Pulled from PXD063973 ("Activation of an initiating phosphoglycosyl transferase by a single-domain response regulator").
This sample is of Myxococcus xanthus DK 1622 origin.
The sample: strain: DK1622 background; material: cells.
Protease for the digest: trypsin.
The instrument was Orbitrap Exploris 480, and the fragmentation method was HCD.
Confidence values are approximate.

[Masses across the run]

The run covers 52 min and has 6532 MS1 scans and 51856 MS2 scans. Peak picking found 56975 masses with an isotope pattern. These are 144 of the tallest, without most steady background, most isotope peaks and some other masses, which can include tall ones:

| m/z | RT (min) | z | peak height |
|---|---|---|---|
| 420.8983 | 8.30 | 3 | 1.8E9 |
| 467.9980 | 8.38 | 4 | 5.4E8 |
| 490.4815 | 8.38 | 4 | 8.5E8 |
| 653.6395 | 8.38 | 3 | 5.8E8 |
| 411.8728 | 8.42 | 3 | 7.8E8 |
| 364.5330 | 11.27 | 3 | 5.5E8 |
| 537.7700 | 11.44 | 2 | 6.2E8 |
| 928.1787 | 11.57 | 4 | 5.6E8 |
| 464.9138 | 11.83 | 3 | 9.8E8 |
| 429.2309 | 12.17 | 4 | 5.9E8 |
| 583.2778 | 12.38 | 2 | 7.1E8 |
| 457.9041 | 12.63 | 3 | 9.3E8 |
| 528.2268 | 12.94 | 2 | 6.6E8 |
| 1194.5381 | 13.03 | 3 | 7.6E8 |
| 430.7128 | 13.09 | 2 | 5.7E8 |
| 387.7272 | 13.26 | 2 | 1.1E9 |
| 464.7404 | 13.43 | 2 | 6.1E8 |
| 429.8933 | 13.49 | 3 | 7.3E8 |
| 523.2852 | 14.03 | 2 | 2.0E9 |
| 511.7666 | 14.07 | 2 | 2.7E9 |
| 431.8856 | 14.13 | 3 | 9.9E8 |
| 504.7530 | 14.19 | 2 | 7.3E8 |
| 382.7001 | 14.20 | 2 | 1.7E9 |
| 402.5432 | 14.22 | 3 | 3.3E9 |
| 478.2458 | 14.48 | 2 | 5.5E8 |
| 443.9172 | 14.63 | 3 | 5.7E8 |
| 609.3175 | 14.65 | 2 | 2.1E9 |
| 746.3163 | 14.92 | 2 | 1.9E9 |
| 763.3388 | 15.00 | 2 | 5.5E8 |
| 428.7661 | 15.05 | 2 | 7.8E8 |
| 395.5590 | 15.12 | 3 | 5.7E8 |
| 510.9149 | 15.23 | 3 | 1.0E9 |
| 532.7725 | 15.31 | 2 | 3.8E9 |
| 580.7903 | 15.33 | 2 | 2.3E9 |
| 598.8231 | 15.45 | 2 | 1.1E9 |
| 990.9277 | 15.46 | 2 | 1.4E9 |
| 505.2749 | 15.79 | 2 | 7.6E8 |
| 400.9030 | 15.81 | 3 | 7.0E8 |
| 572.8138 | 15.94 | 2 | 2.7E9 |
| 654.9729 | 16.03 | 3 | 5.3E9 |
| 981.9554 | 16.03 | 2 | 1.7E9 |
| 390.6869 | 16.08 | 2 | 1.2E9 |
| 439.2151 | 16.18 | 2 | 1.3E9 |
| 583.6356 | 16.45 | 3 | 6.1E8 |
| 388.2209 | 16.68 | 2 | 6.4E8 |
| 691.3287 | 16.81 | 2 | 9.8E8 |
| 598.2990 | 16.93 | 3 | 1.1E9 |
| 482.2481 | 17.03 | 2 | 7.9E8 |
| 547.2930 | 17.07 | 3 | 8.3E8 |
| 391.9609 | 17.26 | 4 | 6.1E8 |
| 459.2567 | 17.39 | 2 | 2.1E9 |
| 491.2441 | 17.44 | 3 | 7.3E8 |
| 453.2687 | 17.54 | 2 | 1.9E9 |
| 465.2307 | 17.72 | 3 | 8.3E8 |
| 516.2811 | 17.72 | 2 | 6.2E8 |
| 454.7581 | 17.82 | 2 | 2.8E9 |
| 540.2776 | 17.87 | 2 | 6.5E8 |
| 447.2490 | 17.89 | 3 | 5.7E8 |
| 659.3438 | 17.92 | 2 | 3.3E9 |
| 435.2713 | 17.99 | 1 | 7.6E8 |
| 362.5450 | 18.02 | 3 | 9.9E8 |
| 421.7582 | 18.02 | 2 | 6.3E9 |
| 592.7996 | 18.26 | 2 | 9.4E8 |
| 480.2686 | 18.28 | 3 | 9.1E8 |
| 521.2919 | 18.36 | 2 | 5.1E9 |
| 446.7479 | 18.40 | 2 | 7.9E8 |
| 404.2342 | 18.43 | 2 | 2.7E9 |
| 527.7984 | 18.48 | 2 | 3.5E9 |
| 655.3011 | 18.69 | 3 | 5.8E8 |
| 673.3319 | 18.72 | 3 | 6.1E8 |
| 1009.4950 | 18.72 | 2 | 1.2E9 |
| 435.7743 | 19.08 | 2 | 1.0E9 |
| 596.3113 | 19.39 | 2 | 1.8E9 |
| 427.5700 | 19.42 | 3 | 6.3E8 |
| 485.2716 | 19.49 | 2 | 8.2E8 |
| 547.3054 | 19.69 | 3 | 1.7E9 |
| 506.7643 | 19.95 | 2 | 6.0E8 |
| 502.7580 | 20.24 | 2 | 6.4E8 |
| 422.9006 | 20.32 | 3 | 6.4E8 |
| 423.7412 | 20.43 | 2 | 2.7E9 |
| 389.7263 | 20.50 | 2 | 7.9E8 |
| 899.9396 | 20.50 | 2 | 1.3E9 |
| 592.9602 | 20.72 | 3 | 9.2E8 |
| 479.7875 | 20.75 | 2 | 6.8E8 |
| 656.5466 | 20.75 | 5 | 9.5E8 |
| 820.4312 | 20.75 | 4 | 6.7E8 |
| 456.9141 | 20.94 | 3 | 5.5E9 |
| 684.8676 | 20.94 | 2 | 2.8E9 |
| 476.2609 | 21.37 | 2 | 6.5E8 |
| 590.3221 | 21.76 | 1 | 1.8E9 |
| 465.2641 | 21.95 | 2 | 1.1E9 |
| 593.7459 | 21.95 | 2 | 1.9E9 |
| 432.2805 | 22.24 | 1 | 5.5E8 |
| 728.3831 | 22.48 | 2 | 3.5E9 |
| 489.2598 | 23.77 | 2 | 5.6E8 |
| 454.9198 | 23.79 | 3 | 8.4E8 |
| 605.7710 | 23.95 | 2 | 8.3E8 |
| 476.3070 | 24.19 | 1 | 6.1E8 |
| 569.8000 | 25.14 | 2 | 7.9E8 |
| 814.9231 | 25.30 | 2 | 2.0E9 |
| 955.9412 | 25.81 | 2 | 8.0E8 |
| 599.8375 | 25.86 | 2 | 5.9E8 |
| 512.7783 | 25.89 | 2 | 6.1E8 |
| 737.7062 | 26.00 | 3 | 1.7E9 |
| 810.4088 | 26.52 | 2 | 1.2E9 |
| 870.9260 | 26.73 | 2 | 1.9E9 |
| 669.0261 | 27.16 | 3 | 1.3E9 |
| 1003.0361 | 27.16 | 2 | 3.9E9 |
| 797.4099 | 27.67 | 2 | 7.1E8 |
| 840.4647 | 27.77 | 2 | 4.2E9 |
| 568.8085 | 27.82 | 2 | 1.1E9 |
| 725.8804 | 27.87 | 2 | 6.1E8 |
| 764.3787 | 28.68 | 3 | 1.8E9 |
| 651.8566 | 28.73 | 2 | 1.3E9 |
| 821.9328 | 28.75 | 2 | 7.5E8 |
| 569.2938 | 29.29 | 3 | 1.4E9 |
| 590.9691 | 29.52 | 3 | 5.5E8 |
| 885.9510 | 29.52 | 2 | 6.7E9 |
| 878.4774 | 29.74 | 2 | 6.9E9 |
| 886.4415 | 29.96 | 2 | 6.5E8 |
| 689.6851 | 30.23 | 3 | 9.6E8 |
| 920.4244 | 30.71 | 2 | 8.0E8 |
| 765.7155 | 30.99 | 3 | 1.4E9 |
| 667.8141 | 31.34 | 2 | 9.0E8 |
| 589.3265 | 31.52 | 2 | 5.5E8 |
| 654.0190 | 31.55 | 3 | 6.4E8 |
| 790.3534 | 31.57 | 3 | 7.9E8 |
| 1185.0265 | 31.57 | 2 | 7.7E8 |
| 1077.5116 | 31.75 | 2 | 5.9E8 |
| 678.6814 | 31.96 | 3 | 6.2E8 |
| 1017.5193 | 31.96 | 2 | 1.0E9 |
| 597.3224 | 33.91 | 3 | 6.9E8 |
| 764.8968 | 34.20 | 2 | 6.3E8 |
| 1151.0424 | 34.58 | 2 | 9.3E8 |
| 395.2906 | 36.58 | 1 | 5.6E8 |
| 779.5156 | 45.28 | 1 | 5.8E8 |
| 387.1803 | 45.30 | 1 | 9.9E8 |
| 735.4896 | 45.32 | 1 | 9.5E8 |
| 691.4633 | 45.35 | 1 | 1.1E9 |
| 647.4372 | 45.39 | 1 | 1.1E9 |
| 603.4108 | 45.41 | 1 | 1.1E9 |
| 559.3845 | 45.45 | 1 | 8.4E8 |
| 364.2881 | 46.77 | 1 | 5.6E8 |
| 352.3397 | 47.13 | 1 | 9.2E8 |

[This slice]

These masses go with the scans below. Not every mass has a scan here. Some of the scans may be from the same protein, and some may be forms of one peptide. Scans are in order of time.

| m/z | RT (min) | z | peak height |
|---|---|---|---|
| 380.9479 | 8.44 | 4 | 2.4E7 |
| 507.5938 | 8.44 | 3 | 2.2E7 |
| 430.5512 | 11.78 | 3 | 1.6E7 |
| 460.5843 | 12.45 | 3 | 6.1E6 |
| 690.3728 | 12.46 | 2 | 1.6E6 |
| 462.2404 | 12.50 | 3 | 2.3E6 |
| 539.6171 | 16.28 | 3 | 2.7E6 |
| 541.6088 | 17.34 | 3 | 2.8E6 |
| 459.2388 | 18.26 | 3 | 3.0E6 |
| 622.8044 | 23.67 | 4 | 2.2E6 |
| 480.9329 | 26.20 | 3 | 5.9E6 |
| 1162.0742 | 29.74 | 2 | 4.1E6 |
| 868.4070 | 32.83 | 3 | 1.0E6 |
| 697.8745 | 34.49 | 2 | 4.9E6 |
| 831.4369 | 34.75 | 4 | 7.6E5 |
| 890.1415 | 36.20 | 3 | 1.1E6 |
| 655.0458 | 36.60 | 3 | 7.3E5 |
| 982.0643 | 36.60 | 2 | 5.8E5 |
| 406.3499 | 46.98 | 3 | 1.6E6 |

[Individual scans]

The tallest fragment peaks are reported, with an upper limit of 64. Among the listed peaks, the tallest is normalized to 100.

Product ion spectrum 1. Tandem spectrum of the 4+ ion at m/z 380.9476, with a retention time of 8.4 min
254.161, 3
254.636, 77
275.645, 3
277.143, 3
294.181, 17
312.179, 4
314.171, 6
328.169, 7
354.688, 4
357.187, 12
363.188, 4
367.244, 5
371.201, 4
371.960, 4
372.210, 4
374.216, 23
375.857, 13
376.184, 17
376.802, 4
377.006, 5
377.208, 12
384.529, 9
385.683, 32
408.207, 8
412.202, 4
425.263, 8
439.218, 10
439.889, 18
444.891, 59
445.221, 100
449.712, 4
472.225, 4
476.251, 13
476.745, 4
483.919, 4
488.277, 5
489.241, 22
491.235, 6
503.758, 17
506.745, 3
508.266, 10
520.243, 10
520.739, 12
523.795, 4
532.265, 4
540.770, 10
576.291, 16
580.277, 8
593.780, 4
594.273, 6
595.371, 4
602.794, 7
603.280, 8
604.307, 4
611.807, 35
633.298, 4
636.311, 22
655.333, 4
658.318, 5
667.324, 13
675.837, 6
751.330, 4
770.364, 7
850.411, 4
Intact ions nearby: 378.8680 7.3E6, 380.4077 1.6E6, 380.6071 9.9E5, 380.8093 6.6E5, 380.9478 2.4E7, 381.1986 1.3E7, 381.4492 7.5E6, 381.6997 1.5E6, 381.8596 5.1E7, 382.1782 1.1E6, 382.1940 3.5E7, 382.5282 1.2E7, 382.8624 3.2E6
Assignment: AVQAAEKDREEFK [very strong, 99%]
From: Protein GrpE (grpE, Q1D4B8)
Matched peaks:
y2: 294.181
y5++: 354.688
y6++: 412.202
y7++: 476.251
y8++: 540.770
y9++: 576.291
y9+++: 384.529
y10++: 611.807
y10+++: 408.207
y11++: 675.837
y12+++: 483.919
y12++++: 363.188
y11-NH3++: 667.324
b9-NH3++: 476.745
Further peaks fit a co-eluting peptide: HRVDFDQAR (3+), giving y3 374.216, y4 489.241, b4 508.266, y5 636.311, b5 655.333, b6 770.364, y7 850.411

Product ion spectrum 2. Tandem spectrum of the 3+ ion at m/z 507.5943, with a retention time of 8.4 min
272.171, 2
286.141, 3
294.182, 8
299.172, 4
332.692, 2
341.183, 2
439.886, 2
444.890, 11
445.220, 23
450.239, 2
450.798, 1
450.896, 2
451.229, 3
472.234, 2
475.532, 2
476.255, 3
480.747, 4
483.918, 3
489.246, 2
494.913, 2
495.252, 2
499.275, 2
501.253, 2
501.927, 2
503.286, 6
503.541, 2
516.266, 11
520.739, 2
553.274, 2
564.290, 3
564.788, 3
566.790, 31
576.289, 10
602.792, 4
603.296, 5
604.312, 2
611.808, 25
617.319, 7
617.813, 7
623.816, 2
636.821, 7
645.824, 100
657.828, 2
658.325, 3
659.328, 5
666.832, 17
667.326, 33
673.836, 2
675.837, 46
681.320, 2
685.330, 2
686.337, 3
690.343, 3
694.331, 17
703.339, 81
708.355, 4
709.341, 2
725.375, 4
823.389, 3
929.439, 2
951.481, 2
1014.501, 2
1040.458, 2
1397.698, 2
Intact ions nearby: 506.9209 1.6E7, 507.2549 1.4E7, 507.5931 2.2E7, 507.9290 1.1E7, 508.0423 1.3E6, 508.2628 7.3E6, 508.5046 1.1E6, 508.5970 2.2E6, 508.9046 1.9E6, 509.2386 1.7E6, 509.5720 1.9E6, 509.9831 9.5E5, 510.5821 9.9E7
Same neutral mass as scan 1, at another charge and at about the same time. Shared peaks include scan 1's y2, y7++, y9++, y10++, y11++ and y12+++.
Assignment: AVQAAEKDREEFK [very strong, 99%]
From: Protein GrpE (grpE, Q1D4B8)
Matched peaks:
y2: 294.182
y5: 708.355
y6: 823.389
y7: 951.481
y7++: 476.255
y9++: 576.289
y10++: 611.808
y11++: 675.837
y11+++: 450.896
y12++: 725.375
y12+++: 483.918
b3: 299.172
y10-H2O++: 602.792
y10-NH3++: 603.296
y11-H2O++: 666.832
y11-NH3++: 667.326
b7-NH3++: 341.183
p-NH3+++: 501.927
y11+++ 13C: 451.229

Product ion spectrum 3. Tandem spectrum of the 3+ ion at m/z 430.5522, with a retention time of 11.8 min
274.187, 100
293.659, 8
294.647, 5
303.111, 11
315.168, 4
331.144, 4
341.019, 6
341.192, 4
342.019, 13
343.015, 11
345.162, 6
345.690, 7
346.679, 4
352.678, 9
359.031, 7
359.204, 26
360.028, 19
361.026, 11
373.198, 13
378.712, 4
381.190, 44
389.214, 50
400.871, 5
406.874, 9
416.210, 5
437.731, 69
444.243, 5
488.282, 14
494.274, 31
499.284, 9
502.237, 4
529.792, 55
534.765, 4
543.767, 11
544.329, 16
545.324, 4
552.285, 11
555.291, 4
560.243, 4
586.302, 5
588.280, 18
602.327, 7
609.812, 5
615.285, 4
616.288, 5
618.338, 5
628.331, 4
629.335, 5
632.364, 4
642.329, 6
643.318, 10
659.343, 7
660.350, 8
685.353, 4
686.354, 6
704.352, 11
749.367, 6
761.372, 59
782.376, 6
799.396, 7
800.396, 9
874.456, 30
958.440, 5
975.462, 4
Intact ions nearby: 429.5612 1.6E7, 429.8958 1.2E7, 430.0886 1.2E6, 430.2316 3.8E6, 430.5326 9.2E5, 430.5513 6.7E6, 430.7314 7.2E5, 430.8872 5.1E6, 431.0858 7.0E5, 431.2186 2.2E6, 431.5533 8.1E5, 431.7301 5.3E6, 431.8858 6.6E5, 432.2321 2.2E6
Assignment: AC[+57.0215]AIIGC[+57.0215]GKPSR [very strong, 99%]
From: Vegetative protein (vegA, P07935)
Matched peaks:
y3: 359.204
y6: 704.352
y6++: 352.678
y7: 761.372
y7++: 381.190
y8: 874.456
y8++: 437.731
y9++: 494.274
y10++: 529.792
y11++: 609.812
y11+++: 406.874
b3: 303.111
b6: 586.302
y3-H2O: 341.192
int IGC[+57.0215]: 331.144
int C[+57.0215]AI: 345.162
Further peaks fit a co-eluting peptide: ALKDAEGNVDVR (3+), giving y2 274.187, y3 389.214, y4 488.282, b5 499.284, y5 602.327, b6 628.331, y6 659.343, b7 685.353, b8 799.396

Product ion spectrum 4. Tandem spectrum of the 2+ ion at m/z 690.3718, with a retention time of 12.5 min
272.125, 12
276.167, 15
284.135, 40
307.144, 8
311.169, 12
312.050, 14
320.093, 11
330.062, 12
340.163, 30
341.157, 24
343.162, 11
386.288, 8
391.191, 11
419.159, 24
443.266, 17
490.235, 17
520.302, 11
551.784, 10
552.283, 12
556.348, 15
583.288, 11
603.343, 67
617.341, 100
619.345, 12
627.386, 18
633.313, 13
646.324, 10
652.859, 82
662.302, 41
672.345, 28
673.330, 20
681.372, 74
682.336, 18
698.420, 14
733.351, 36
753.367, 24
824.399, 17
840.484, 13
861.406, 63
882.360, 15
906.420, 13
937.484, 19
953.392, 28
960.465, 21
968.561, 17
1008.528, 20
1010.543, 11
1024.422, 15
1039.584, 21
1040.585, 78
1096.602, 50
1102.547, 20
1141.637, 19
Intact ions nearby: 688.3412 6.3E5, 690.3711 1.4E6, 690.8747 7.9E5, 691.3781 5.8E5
Assignment: AASK[+14.0157]ALAAAAQAGHAG [strong, 85%]
From: Vegetative protein (vegA, P07935)
Matched peaks:
y3: 284.135
y4: 341.157
y8: 682.336
y9: 753.367
y10: 824.399
y11: 937.484
y12: 1008.528
y14++: 619.345
b5: 443.266
b6: 556.348
b7: 627.386
b8: 698.420
b10: 840.484
b11: 968.561
b12: 1039.584
b12++: 520.302
b13: 1096.602
b14++: 617.341
b15++: 652.859
p-H2O++: 681.372

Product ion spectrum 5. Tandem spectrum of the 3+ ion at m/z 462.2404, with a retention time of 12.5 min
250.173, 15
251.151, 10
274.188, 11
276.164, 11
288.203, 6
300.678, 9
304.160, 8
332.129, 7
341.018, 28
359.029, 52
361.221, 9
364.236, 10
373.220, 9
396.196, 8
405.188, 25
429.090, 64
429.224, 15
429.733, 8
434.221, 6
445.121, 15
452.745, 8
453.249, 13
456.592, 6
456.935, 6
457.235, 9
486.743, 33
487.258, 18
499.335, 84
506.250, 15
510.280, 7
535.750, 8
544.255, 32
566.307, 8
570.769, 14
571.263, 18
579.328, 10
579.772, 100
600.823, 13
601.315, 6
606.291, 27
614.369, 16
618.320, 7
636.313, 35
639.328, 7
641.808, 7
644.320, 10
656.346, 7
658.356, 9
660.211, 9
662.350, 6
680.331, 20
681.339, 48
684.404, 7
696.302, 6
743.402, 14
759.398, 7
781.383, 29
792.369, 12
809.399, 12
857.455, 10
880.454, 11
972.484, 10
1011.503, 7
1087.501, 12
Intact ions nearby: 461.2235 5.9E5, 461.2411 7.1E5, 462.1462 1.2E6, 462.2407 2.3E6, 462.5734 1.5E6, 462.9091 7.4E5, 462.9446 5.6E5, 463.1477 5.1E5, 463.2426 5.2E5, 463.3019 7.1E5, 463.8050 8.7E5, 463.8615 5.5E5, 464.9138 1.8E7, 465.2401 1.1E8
Assignment: ILADDNEDPKVR [very strong, 99%]
From: PBS lyase HEAT repeat-like domain protein (MXAN_1542, Q1DC29)
Matched peaks:
y2: 274.188
y4: 499.335
y4++: 250.173
y5: 614.369
y6: 743.402
y7: 857.455
y7++: 429.224
y8: 972.484
y8++: 486.743
y9: 1087.501
y9++: 544.255
y10++: 579.772
y11++: 636.313
y9-NH3++: 535.750
y10-H2O++: 570.769
y10-NH3++: 571.263

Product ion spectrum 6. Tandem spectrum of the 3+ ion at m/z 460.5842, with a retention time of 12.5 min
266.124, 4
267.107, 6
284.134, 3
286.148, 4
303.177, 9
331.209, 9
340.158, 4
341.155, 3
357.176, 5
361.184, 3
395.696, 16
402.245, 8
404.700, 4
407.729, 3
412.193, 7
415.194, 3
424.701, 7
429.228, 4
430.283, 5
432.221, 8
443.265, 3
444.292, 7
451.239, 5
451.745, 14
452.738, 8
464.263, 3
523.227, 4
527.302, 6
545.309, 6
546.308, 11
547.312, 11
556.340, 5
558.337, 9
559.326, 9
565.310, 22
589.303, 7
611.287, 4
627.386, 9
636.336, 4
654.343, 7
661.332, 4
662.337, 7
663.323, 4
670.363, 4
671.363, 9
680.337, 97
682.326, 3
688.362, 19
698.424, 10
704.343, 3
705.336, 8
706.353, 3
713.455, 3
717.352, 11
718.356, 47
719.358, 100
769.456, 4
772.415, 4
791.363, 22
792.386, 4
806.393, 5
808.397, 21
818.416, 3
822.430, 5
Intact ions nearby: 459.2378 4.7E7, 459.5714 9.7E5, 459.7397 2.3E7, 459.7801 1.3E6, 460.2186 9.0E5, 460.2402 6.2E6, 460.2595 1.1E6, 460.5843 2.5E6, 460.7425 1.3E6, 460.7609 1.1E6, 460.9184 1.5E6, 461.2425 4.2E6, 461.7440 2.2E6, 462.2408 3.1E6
Assignment: AASK[+14.0157]ALAAAAQAGHAG [very weak, 35%]
From: Vegetative protein (vegA, P07935), if the peptide is right
Matched peaks:
y3: 284.134
y4: 341.155
y5: 412.193
y7: 611.287
y8: 682.326
b5: 443.265
b6: 556.340
b7: 627.386
b8: 698.424
b9: 769.456
y3-H2O: 266.124
y6-NH3: 523.227

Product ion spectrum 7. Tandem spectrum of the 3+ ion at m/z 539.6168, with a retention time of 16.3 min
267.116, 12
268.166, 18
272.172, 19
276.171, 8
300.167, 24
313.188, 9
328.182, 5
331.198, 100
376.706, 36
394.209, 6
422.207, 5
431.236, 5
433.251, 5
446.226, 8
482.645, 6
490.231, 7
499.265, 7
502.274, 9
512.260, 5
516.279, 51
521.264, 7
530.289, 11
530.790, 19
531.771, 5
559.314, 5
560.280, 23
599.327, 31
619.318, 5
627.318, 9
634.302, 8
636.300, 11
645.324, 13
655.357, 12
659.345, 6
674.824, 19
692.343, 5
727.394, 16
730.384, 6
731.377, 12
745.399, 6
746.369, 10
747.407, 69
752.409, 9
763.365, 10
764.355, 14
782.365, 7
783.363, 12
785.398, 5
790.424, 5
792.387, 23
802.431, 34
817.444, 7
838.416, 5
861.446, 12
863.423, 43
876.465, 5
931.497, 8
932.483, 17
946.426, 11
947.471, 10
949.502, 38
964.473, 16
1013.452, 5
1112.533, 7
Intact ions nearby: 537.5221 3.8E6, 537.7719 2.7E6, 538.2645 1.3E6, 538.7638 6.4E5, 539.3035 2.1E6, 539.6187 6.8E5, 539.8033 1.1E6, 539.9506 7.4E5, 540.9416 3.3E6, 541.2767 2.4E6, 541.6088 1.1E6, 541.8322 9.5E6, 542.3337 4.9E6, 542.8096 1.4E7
Assignment: VGDKVDLYGAPAQGAR [strong, 90%]
From: Carboxyl-terminal protease family protein (MXAN_5808, Q1D078)
Matched peaks:
y4: 431.236
y5: 502.274
y6: 599.327
y6++: 300.167
b7: 727.394
Further peaks fit a co-eluting peptide: KFGSVLDPSK (2+), giving b2 276.171, y3 331.198, y4 446.226, b7 747.407, y8 802.431, y9 949.502

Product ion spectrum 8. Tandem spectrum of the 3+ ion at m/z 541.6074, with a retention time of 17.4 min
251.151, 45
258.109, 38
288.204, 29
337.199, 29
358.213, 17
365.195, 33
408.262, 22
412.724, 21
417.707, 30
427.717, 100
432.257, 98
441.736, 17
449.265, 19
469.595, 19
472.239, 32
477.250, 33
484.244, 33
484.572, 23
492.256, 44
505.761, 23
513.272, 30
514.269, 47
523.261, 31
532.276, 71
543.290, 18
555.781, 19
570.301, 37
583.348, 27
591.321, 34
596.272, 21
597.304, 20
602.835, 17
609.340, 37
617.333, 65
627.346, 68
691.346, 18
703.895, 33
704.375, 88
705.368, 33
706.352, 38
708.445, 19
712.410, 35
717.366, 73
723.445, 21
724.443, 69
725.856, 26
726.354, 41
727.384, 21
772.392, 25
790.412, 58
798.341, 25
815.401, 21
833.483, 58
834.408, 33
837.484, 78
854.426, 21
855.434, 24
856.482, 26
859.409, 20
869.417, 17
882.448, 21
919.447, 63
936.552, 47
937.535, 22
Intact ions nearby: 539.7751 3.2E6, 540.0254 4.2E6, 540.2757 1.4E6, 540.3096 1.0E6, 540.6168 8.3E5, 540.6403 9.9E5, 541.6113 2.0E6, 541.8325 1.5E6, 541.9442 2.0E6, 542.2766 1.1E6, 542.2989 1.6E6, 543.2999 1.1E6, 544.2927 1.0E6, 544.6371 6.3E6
Assignment: ELRDIYESGQGSIR [very strong, 99%]
From: DNA topoisomerase (ATP-hydrolyzing) (MXAN_2485, Q1D9G9)
Matched peaks:
y2: 288.204
y4: 432.257
y6: 617.333
y7: 704.375
b4: 514.269
b5: 627.346
b6: 790.412
b7: 919.447
y3-NH3: 358.213
y5-NH3: 543.290
y8-H2O: 815.401
b5-H2O: 609.340
b6-H2O: 772.392
b9-H2O++: 523.261

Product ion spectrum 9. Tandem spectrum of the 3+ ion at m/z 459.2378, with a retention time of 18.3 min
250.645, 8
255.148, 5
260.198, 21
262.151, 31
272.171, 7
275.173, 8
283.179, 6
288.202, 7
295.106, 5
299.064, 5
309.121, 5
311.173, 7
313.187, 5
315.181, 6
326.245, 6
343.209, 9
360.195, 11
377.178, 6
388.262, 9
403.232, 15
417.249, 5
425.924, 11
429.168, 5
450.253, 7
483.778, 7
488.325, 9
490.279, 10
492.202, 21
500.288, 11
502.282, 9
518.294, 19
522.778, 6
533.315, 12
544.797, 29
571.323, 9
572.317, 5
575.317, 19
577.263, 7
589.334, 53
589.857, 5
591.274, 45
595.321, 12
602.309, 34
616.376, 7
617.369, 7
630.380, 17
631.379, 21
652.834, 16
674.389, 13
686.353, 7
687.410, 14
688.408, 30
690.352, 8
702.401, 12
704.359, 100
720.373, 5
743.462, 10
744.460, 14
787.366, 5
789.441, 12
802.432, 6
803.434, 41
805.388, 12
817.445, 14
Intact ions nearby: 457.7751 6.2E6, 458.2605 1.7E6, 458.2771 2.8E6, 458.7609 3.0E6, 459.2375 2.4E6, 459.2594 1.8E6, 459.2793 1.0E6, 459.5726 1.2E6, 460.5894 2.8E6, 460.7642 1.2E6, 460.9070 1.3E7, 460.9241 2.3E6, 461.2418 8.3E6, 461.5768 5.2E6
Assignment: ATDERVDVFAPR [very strong, 99%]
From: Carboxyl-terminal protease family protein (MXAN_5808, Q1D078)
Matched peaks:
y2: 272.171
y3: 343.209
y4: 490.279
y7: 803.434
y9++: 544.797
y10++: 602.309
y11++: 652.834
b7: 787.366
y2-NH3: 255.148
y5-NH3: 572.317

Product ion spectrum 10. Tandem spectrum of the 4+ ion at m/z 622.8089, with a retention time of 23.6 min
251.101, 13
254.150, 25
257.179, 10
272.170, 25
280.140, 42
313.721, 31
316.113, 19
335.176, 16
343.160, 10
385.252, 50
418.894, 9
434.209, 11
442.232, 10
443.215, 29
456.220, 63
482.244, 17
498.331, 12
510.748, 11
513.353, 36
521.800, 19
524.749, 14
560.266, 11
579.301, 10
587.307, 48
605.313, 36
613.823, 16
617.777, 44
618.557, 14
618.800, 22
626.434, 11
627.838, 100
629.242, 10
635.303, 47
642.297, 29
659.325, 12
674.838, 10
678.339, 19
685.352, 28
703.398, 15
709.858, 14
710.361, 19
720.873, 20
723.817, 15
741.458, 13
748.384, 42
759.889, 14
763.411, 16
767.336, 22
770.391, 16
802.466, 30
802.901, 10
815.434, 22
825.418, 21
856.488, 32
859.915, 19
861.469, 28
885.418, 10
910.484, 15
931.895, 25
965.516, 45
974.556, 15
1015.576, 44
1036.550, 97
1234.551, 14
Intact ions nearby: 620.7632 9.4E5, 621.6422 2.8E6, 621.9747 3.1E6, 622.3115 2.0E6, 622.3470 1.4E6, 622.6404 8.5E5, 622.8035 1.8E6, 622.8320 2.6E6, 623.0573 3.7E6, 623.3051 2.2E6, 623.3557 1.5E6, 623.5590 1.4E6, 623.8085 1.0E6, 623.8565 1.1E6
Assignment: RPSDWKDYADPDSVDDIKLPR [very strong, 99%]
From: Vegetative protein (vegA, P07935)
Matched peaks:
y2: 272.170
y3: 385.252
y4: 513.353
y4++: 257.179
y5: 626.434
y5++: 313.721
y6: 741.458
y7: 856.488
y9++: 521.800
y11++: 627.838
y11+++: 418.894
y12++: 685.352
y13++: 720.873
y15++: 859.915
y17+++: 678.339
b4: 456.220
b5: 642.297
b6: 770.391
b7: 885.418
b7++: 443.215
b8++: 524.749
b9++: 560.266
b10: 1234.551
b10++: 617.777
b12++: 723.817
b13++: 767.336
b16++: 931.895
b7-H2O++: 434.209
p-NH3++++: 618.557
int PDSVDD: 629.242
Further peaks fit a co-eluting peptide: AHAGEALLFMGK (2+), giving b3 280.140, y3 335.176, y4 482.244, b8 763.411, y9 965.516, y10 1036.550

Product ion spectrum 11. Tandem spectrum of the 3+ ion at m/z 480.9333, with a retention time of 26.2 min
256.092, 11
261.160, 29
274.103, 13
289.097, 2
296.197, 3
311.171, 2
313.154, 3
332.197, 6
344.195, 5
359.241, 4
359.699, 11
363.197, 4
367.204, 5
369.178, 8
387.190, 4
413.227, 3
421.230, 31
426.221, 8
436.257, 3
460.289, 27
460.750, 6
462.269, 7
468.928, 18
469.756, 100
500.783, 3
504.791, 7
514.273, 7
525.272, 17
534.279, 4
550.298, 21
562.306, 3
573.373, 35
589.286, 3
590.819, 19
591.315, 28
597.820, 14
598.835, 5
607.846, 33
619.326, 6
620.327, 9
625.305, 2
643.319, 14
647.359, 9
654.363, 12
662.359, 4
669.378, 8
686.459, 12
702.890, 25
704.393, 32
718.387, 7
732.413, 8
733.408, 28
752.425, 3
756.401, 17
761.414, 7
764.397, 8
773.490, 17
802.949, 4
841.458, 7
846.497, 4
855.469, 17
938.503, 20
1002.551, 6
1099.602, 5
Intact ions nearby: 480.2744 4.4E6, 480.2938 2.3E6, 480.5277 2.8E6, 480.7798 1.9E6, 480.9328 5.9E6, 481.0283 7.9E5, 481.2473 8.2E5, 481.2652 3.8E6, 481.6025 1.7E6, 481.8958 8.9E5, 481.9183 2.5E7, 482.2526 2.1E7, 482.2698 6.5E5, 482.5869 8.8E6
Assignment: FLLEPHLEVSTR [very strong, 99%]
From: DNA topoisomerase (ATP-hydrolyzing) (MXAN_2485, Q1D9G9)
Matched peaks:
y3: 363.197
y4: 462.269
y5: 591.315
y6: 704.393
y7: 841.458
y7++: 421.230
y8: 938.503
y8++: 469.756
y9++: 534.279
y10++: 590.819
y11++: 647.359
b2: 261.160
y8-H2O++: 460.750
y9-H2O++: 525.272
Further peaks fit a co-eluting peptide: MNVPFVIETTHR (3+), giving y3 413.227, y4 514.273, y5 643.319, y6 756.401, y7 855.469

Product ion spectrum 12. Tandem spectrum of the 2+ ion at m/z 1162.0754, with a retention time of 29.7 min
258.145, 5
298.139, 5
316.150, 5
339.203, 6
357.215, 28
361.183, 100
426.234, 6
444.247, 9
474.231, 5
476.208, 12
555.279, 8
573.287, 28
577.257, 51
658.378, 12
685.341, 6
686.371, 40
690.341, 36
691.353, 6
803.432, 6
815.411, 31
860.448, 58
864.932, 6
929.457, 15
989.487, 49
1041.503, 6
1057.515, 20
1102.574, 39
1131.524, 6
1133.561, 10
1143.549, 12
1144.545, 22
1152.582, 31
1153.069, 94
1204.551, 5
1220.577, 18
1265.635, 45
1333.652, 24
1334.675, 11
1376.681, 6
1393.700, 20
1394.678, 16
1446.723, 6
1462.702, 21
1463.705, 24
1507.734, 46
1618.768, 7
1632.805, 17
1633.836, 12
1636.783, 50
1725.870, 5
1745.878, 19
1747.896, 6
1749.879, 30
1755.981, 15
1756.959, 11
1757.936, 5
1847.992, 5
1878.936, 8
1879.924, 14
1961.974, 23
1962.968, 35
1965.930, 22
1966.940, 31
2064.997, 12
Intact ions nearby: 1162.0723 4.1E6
Assignment: unassigned

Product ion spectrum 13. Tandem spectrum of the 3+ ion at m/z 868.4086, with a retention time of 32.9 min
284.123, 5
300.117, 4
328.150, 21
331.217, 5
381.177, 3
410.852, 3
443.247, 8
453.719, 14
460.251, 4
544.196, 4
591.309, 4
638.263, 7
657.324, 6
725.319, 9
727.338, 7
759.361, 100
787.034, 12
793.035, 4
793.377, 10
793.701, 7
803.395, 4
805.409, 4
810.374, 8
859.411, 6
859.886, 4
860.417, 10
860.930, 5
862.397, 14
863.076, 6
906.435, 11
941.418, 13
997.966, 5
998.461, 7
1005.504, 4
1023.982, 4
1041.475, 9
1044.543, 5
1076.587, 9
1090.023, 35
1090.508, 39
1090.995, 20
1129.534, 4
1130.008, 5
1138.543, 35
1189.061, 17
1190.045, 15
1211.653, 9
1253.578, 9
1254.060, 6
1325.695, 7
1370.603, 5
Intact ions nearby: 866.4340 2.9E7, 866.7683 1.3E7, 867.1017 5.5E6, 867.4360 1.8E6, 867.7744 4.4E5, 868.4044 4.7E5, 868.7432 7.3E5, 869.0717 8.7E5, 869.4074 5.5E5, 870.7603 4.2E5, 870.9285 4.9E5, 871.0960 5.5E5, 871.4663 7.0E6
Assignment: PETPPSLFDAVPAEMDFPSDERR [very strong, 99%]
From: Isoleucine--tRNA ligase (ileS, Q1CZ22)
Matched peaks:
y2: 331.217
y3: 460.251
y6: 759.361
y7: 906.435
y7++: 453.719
y12++: 725.319
y14++: 810.374
y16++: 941.418
y17++: 997.966
y18++: 1041.475
y19++: 1090.023
y20++: 1138.543
y21++: 1189.061
y21+++: 793.035
y22++: 1253.578
b3: 328.150
y20-H2O++: 1129.534
y20-NH3++: 1130.008
p-H2O+++: 862.397
int PSD: 300.117
int PPSLFD: 657.324
y17++ 13C: 998.461

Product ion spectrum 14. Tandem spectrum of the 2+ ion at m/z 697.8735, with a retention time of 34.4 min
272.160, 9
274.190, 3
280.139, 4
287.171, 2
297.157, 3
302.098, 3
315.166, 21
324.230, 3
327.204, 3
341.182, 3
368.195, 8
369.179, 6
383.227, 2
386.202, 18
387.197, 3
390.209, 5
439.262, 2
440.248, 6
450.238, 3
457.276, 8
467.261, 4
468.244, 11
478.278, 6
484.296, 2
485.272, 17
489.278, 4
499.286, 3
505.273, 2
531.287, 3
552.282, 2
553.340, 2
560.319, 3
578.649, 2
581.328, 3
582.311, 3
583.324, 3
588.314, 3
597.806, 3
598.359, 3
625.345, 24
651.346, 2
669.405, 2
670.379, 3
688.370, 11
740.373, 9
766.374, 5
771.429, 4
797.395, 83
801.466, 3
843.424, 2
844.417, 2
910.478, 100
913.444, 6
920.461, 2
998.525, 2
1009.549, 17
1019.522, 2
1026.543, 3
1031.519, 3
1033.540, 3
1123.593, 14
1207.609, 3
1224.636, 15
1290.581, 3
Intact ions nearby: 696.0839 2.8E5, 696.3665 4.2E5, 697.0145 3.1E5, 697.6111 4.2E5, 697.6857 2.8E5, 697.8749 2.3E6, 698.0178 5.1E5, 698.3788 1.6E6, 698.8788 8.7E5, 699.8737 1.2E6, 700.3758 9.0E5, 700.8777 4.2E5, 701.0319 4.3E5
Assignment: no peptide assigned

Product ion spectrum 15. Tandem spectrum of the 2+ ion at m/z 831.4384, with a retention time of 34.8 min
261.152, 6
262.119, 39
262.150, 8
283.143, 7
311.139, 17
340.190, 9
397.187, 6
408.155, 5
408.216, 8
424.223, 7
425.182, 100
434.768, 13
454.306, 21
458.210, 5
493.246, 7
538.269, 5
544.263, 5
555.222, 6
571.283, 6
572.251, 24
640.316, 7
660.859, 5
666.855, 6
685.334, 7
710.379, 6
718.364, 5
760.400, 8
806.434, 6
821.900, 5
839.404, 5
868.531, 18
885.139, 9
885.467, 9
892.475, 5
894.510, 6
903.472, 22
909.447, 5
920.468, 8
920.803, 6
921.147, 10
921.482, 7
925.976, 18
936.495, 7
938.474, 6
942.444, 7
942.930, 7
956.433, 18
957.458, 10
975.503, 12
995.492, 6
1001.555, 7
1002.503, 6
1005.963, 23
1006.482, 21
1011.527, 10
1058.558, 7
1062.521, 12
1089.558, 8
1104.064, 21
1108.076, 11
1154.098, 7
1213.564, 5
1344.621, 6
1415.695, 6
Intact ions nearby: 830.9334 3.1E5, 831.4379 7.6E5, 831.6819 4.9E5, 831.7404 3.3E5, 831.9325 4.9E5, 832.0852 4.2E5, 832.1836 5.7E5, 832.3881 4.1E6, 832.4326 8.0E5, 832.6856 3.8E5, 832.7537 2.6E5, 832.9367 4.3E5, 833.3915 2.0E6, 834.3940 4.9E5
Assignment: not identified

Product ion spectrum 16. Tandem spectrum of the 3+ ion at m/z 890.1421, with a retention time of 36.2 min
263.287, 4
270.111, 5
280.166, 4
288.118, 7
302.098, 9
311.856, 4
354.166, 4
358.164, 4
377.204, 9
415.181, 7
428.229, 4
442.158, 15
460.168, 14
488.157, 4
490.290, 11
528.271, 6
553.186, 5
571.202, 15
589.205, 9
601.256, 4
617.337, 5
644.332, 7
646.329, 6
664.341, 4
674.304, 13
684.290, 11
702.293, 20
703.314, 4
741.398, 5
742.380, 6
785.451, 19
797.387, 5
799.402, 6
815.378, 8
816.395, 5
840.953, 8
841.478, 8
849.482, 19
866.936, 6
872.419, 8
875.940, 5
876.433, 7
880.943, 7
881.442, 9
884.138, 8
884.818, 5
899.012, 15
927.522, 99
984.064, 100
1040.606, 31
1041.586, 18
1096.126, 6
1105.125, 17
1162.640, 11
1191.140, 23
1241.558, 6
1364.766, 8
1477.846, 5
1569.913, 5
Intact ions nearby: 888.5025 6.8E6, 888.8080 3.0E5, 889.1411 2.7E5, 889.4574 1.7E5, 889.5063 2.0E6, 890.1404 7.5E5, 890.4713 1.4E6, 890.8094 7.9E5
Assignment: TGEGDEIIGVQPVTDRDLLAVLTEK [strong, 90%]
From: DNA topoisomerase (ATP-hydrolyzing) (MXAN_2485, Q1D9G9)
Matched peaks:
y3: 377.204
y4: 490.290
y14++: 785.451
y15++: 849.482
y16++: 899.012
y17++: 927.522
y18++: 984.064
y19++: 1040.606
y20++: 1105.125
y21++: 1162.640
y22++: 1191.140
b3: 288.118
b5: 460.168
b6: 589.205
b7: 702.293
b8: 815.378
y15-NH3++: 840.953
y20-H2O++: 1096.126
b3-H2O: 270.111
b5-H2O: 442.158
b6-H2O: 571.202
b7-H2O: 684.290
a7: 674.304
p-H2O+++: 884.138
int EGD: 302.098
int DEI: 358.164
int GDEI: 415.181

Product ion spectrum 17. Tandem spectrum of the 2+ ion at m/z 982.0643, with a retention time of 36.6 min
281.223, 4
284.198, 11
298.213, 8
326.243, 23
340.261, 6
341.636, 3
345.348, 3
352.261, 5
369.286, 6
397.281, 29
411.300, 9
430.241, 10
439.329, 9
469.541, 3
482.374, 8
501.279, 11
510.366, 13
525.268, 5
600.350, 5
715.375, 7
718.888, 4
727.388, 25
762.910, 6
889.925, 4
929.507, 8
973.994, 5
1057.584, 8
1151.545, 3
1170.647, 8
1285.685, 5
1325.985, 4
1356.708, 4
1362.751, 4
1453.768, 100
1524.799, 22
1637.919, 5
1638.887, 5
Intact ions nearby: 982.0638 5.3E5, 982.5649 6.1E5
Assignment: VLLLAPADLQTLDVAPSAR [very strong, 99%]
From: Isoleucine--tRNA ligase (ileS, Q1CZ22)
Matched peaks:
y4: 430.241
y5: 501.279
y6: 600.350
y7: 715.375
y9: 929.507
y11: 1170.647
y12: 1285.685
y13: 1356.708
y14: 1453.768
y14++: 727.388
y15: 1524.799
y15++: 762.910
b3: 326.243
b4: 439.329
b5: 510.366
a5: 482.374
int LLA: 298.213
int LLL: 340.261
int LLLA: 411.300
int PADLQ: 525.268

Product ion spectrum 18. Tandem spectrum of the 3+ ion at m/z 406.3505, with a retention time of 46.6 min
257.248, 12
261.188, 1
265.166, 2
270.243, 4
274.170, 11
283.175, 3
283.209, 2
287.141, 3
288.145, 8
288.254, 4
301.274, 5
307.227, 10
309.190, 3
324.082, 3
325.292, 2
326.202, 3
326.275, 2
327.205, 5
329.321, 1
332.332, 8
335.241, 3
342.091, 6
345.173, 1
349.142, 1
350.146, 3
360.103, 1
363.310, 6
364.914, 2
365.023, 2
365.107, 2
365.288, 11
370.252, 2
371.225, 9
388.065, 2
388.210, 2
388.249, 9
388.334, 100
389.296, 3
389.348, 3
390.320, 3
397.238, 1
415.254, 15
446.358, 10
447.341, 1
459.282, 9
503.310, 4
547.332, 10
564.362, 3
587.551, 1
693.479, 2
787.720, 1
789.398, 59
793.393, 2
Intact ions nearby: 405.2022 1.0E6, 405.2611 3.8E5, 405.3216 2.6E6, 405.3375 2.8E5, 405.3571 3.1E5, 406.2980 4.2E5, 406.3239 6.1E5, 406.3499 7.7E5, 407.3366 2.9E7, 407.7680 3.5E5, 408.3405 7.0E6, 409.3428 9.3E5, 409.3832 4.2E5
Assignment: unassigned

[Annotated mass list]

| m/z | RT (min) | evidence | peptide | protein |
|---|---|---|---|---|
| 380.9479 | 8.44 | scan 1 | AVQAAEKDREEFK | grpE |
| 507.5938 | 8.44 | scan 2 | AVQAAEKDREEFK | grpE |
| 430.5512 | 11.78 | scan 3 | AC[+57.0215]AIIGC[+57.0215]GKPSR | vegA |
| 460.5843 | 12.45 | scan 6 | AASK[+14.0157]ALAAAAQAGHAG (only a guess) | vegA, if the peptide is right |
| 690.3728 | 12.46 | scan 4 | AASK[+14.0157]ALAAAAQAGHAG | vegA |
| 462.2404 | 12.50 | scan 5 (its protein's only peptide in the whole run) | ILADDNEDPKVR | PBS lyase HEAT repeat-like domain protein (Q1DC29) (rests on one peptide) |
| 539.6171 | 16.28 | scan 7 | VGDKVDLYGAPAQGAR | Carboxyl-terminal protease family protein (Q1D078) |
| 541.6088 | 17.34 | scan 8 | ELRDIYESGQGSIR | DNA topoisomerase (ATP-hydrolyzing) (Q1D9G9) |
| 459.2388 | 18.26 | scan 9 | ATDERVDVFAPR | Carboxyl-terminal protease family protein (Q1D078) |
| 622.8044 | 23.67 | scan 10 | RPSDWKDYADPDSVDDIKLPR | vegA |
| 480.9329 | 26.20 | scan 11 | FLLEPHLEVSTR | DNA topoisomerase (ATP-hydrolyzing) (Q1D9G9) |
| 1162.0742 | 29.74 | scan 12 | unknown | - |
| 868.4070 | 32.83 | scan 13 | PETPPSLFDAVPAEMDFPSDERR | ileS |
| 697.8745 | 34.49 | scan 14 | unknown | - |
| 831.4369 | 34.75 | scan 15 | unknown | - |
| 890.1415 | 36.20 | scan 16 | TGEGDEIIGVQPVTDRDLLAVLTEK | DNA topoisomerase (ATP-hydrolyzing) (Q1D9G9) |
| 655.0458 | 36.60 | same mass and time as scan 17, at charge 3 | VLLLAPADLQTLDVAPSAR | ileS |
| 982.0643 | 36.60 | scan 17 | VLLLAPADLQTLDVAPSAR | ileS |
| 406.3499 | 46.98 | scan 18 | unknown | - |

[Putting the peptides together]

- Scans 3, 4 and 10: 3 peptides of Vegetative protein (vegA, P07935). These scans cover residues 108-119, 140-160 and 163-178 of its 178 residues. Scan 6 may belong here too.
- Scans 7 and 9: 2 peptides of Carboxyl-terminal protease family protein (MXAN_5808, Q1D078). These scans cover residues 468-479 and 882-897 of its 1072 residues.
- Scans 8, 11 and 16: 3 peptides of DNA topoisomerase (ATP-hydrolyzing) (MXAN_2485, Q1D9G9). These scans cover residues 277-290, 671-682 and 690-714 of its 813 residues.
- Scans 13 and 17: 2 peptides of Isoleucine--tRNA ligase (ileS, Q1CZ22). These scans cover residues 2-24 and 744-762 of its 1247 residues.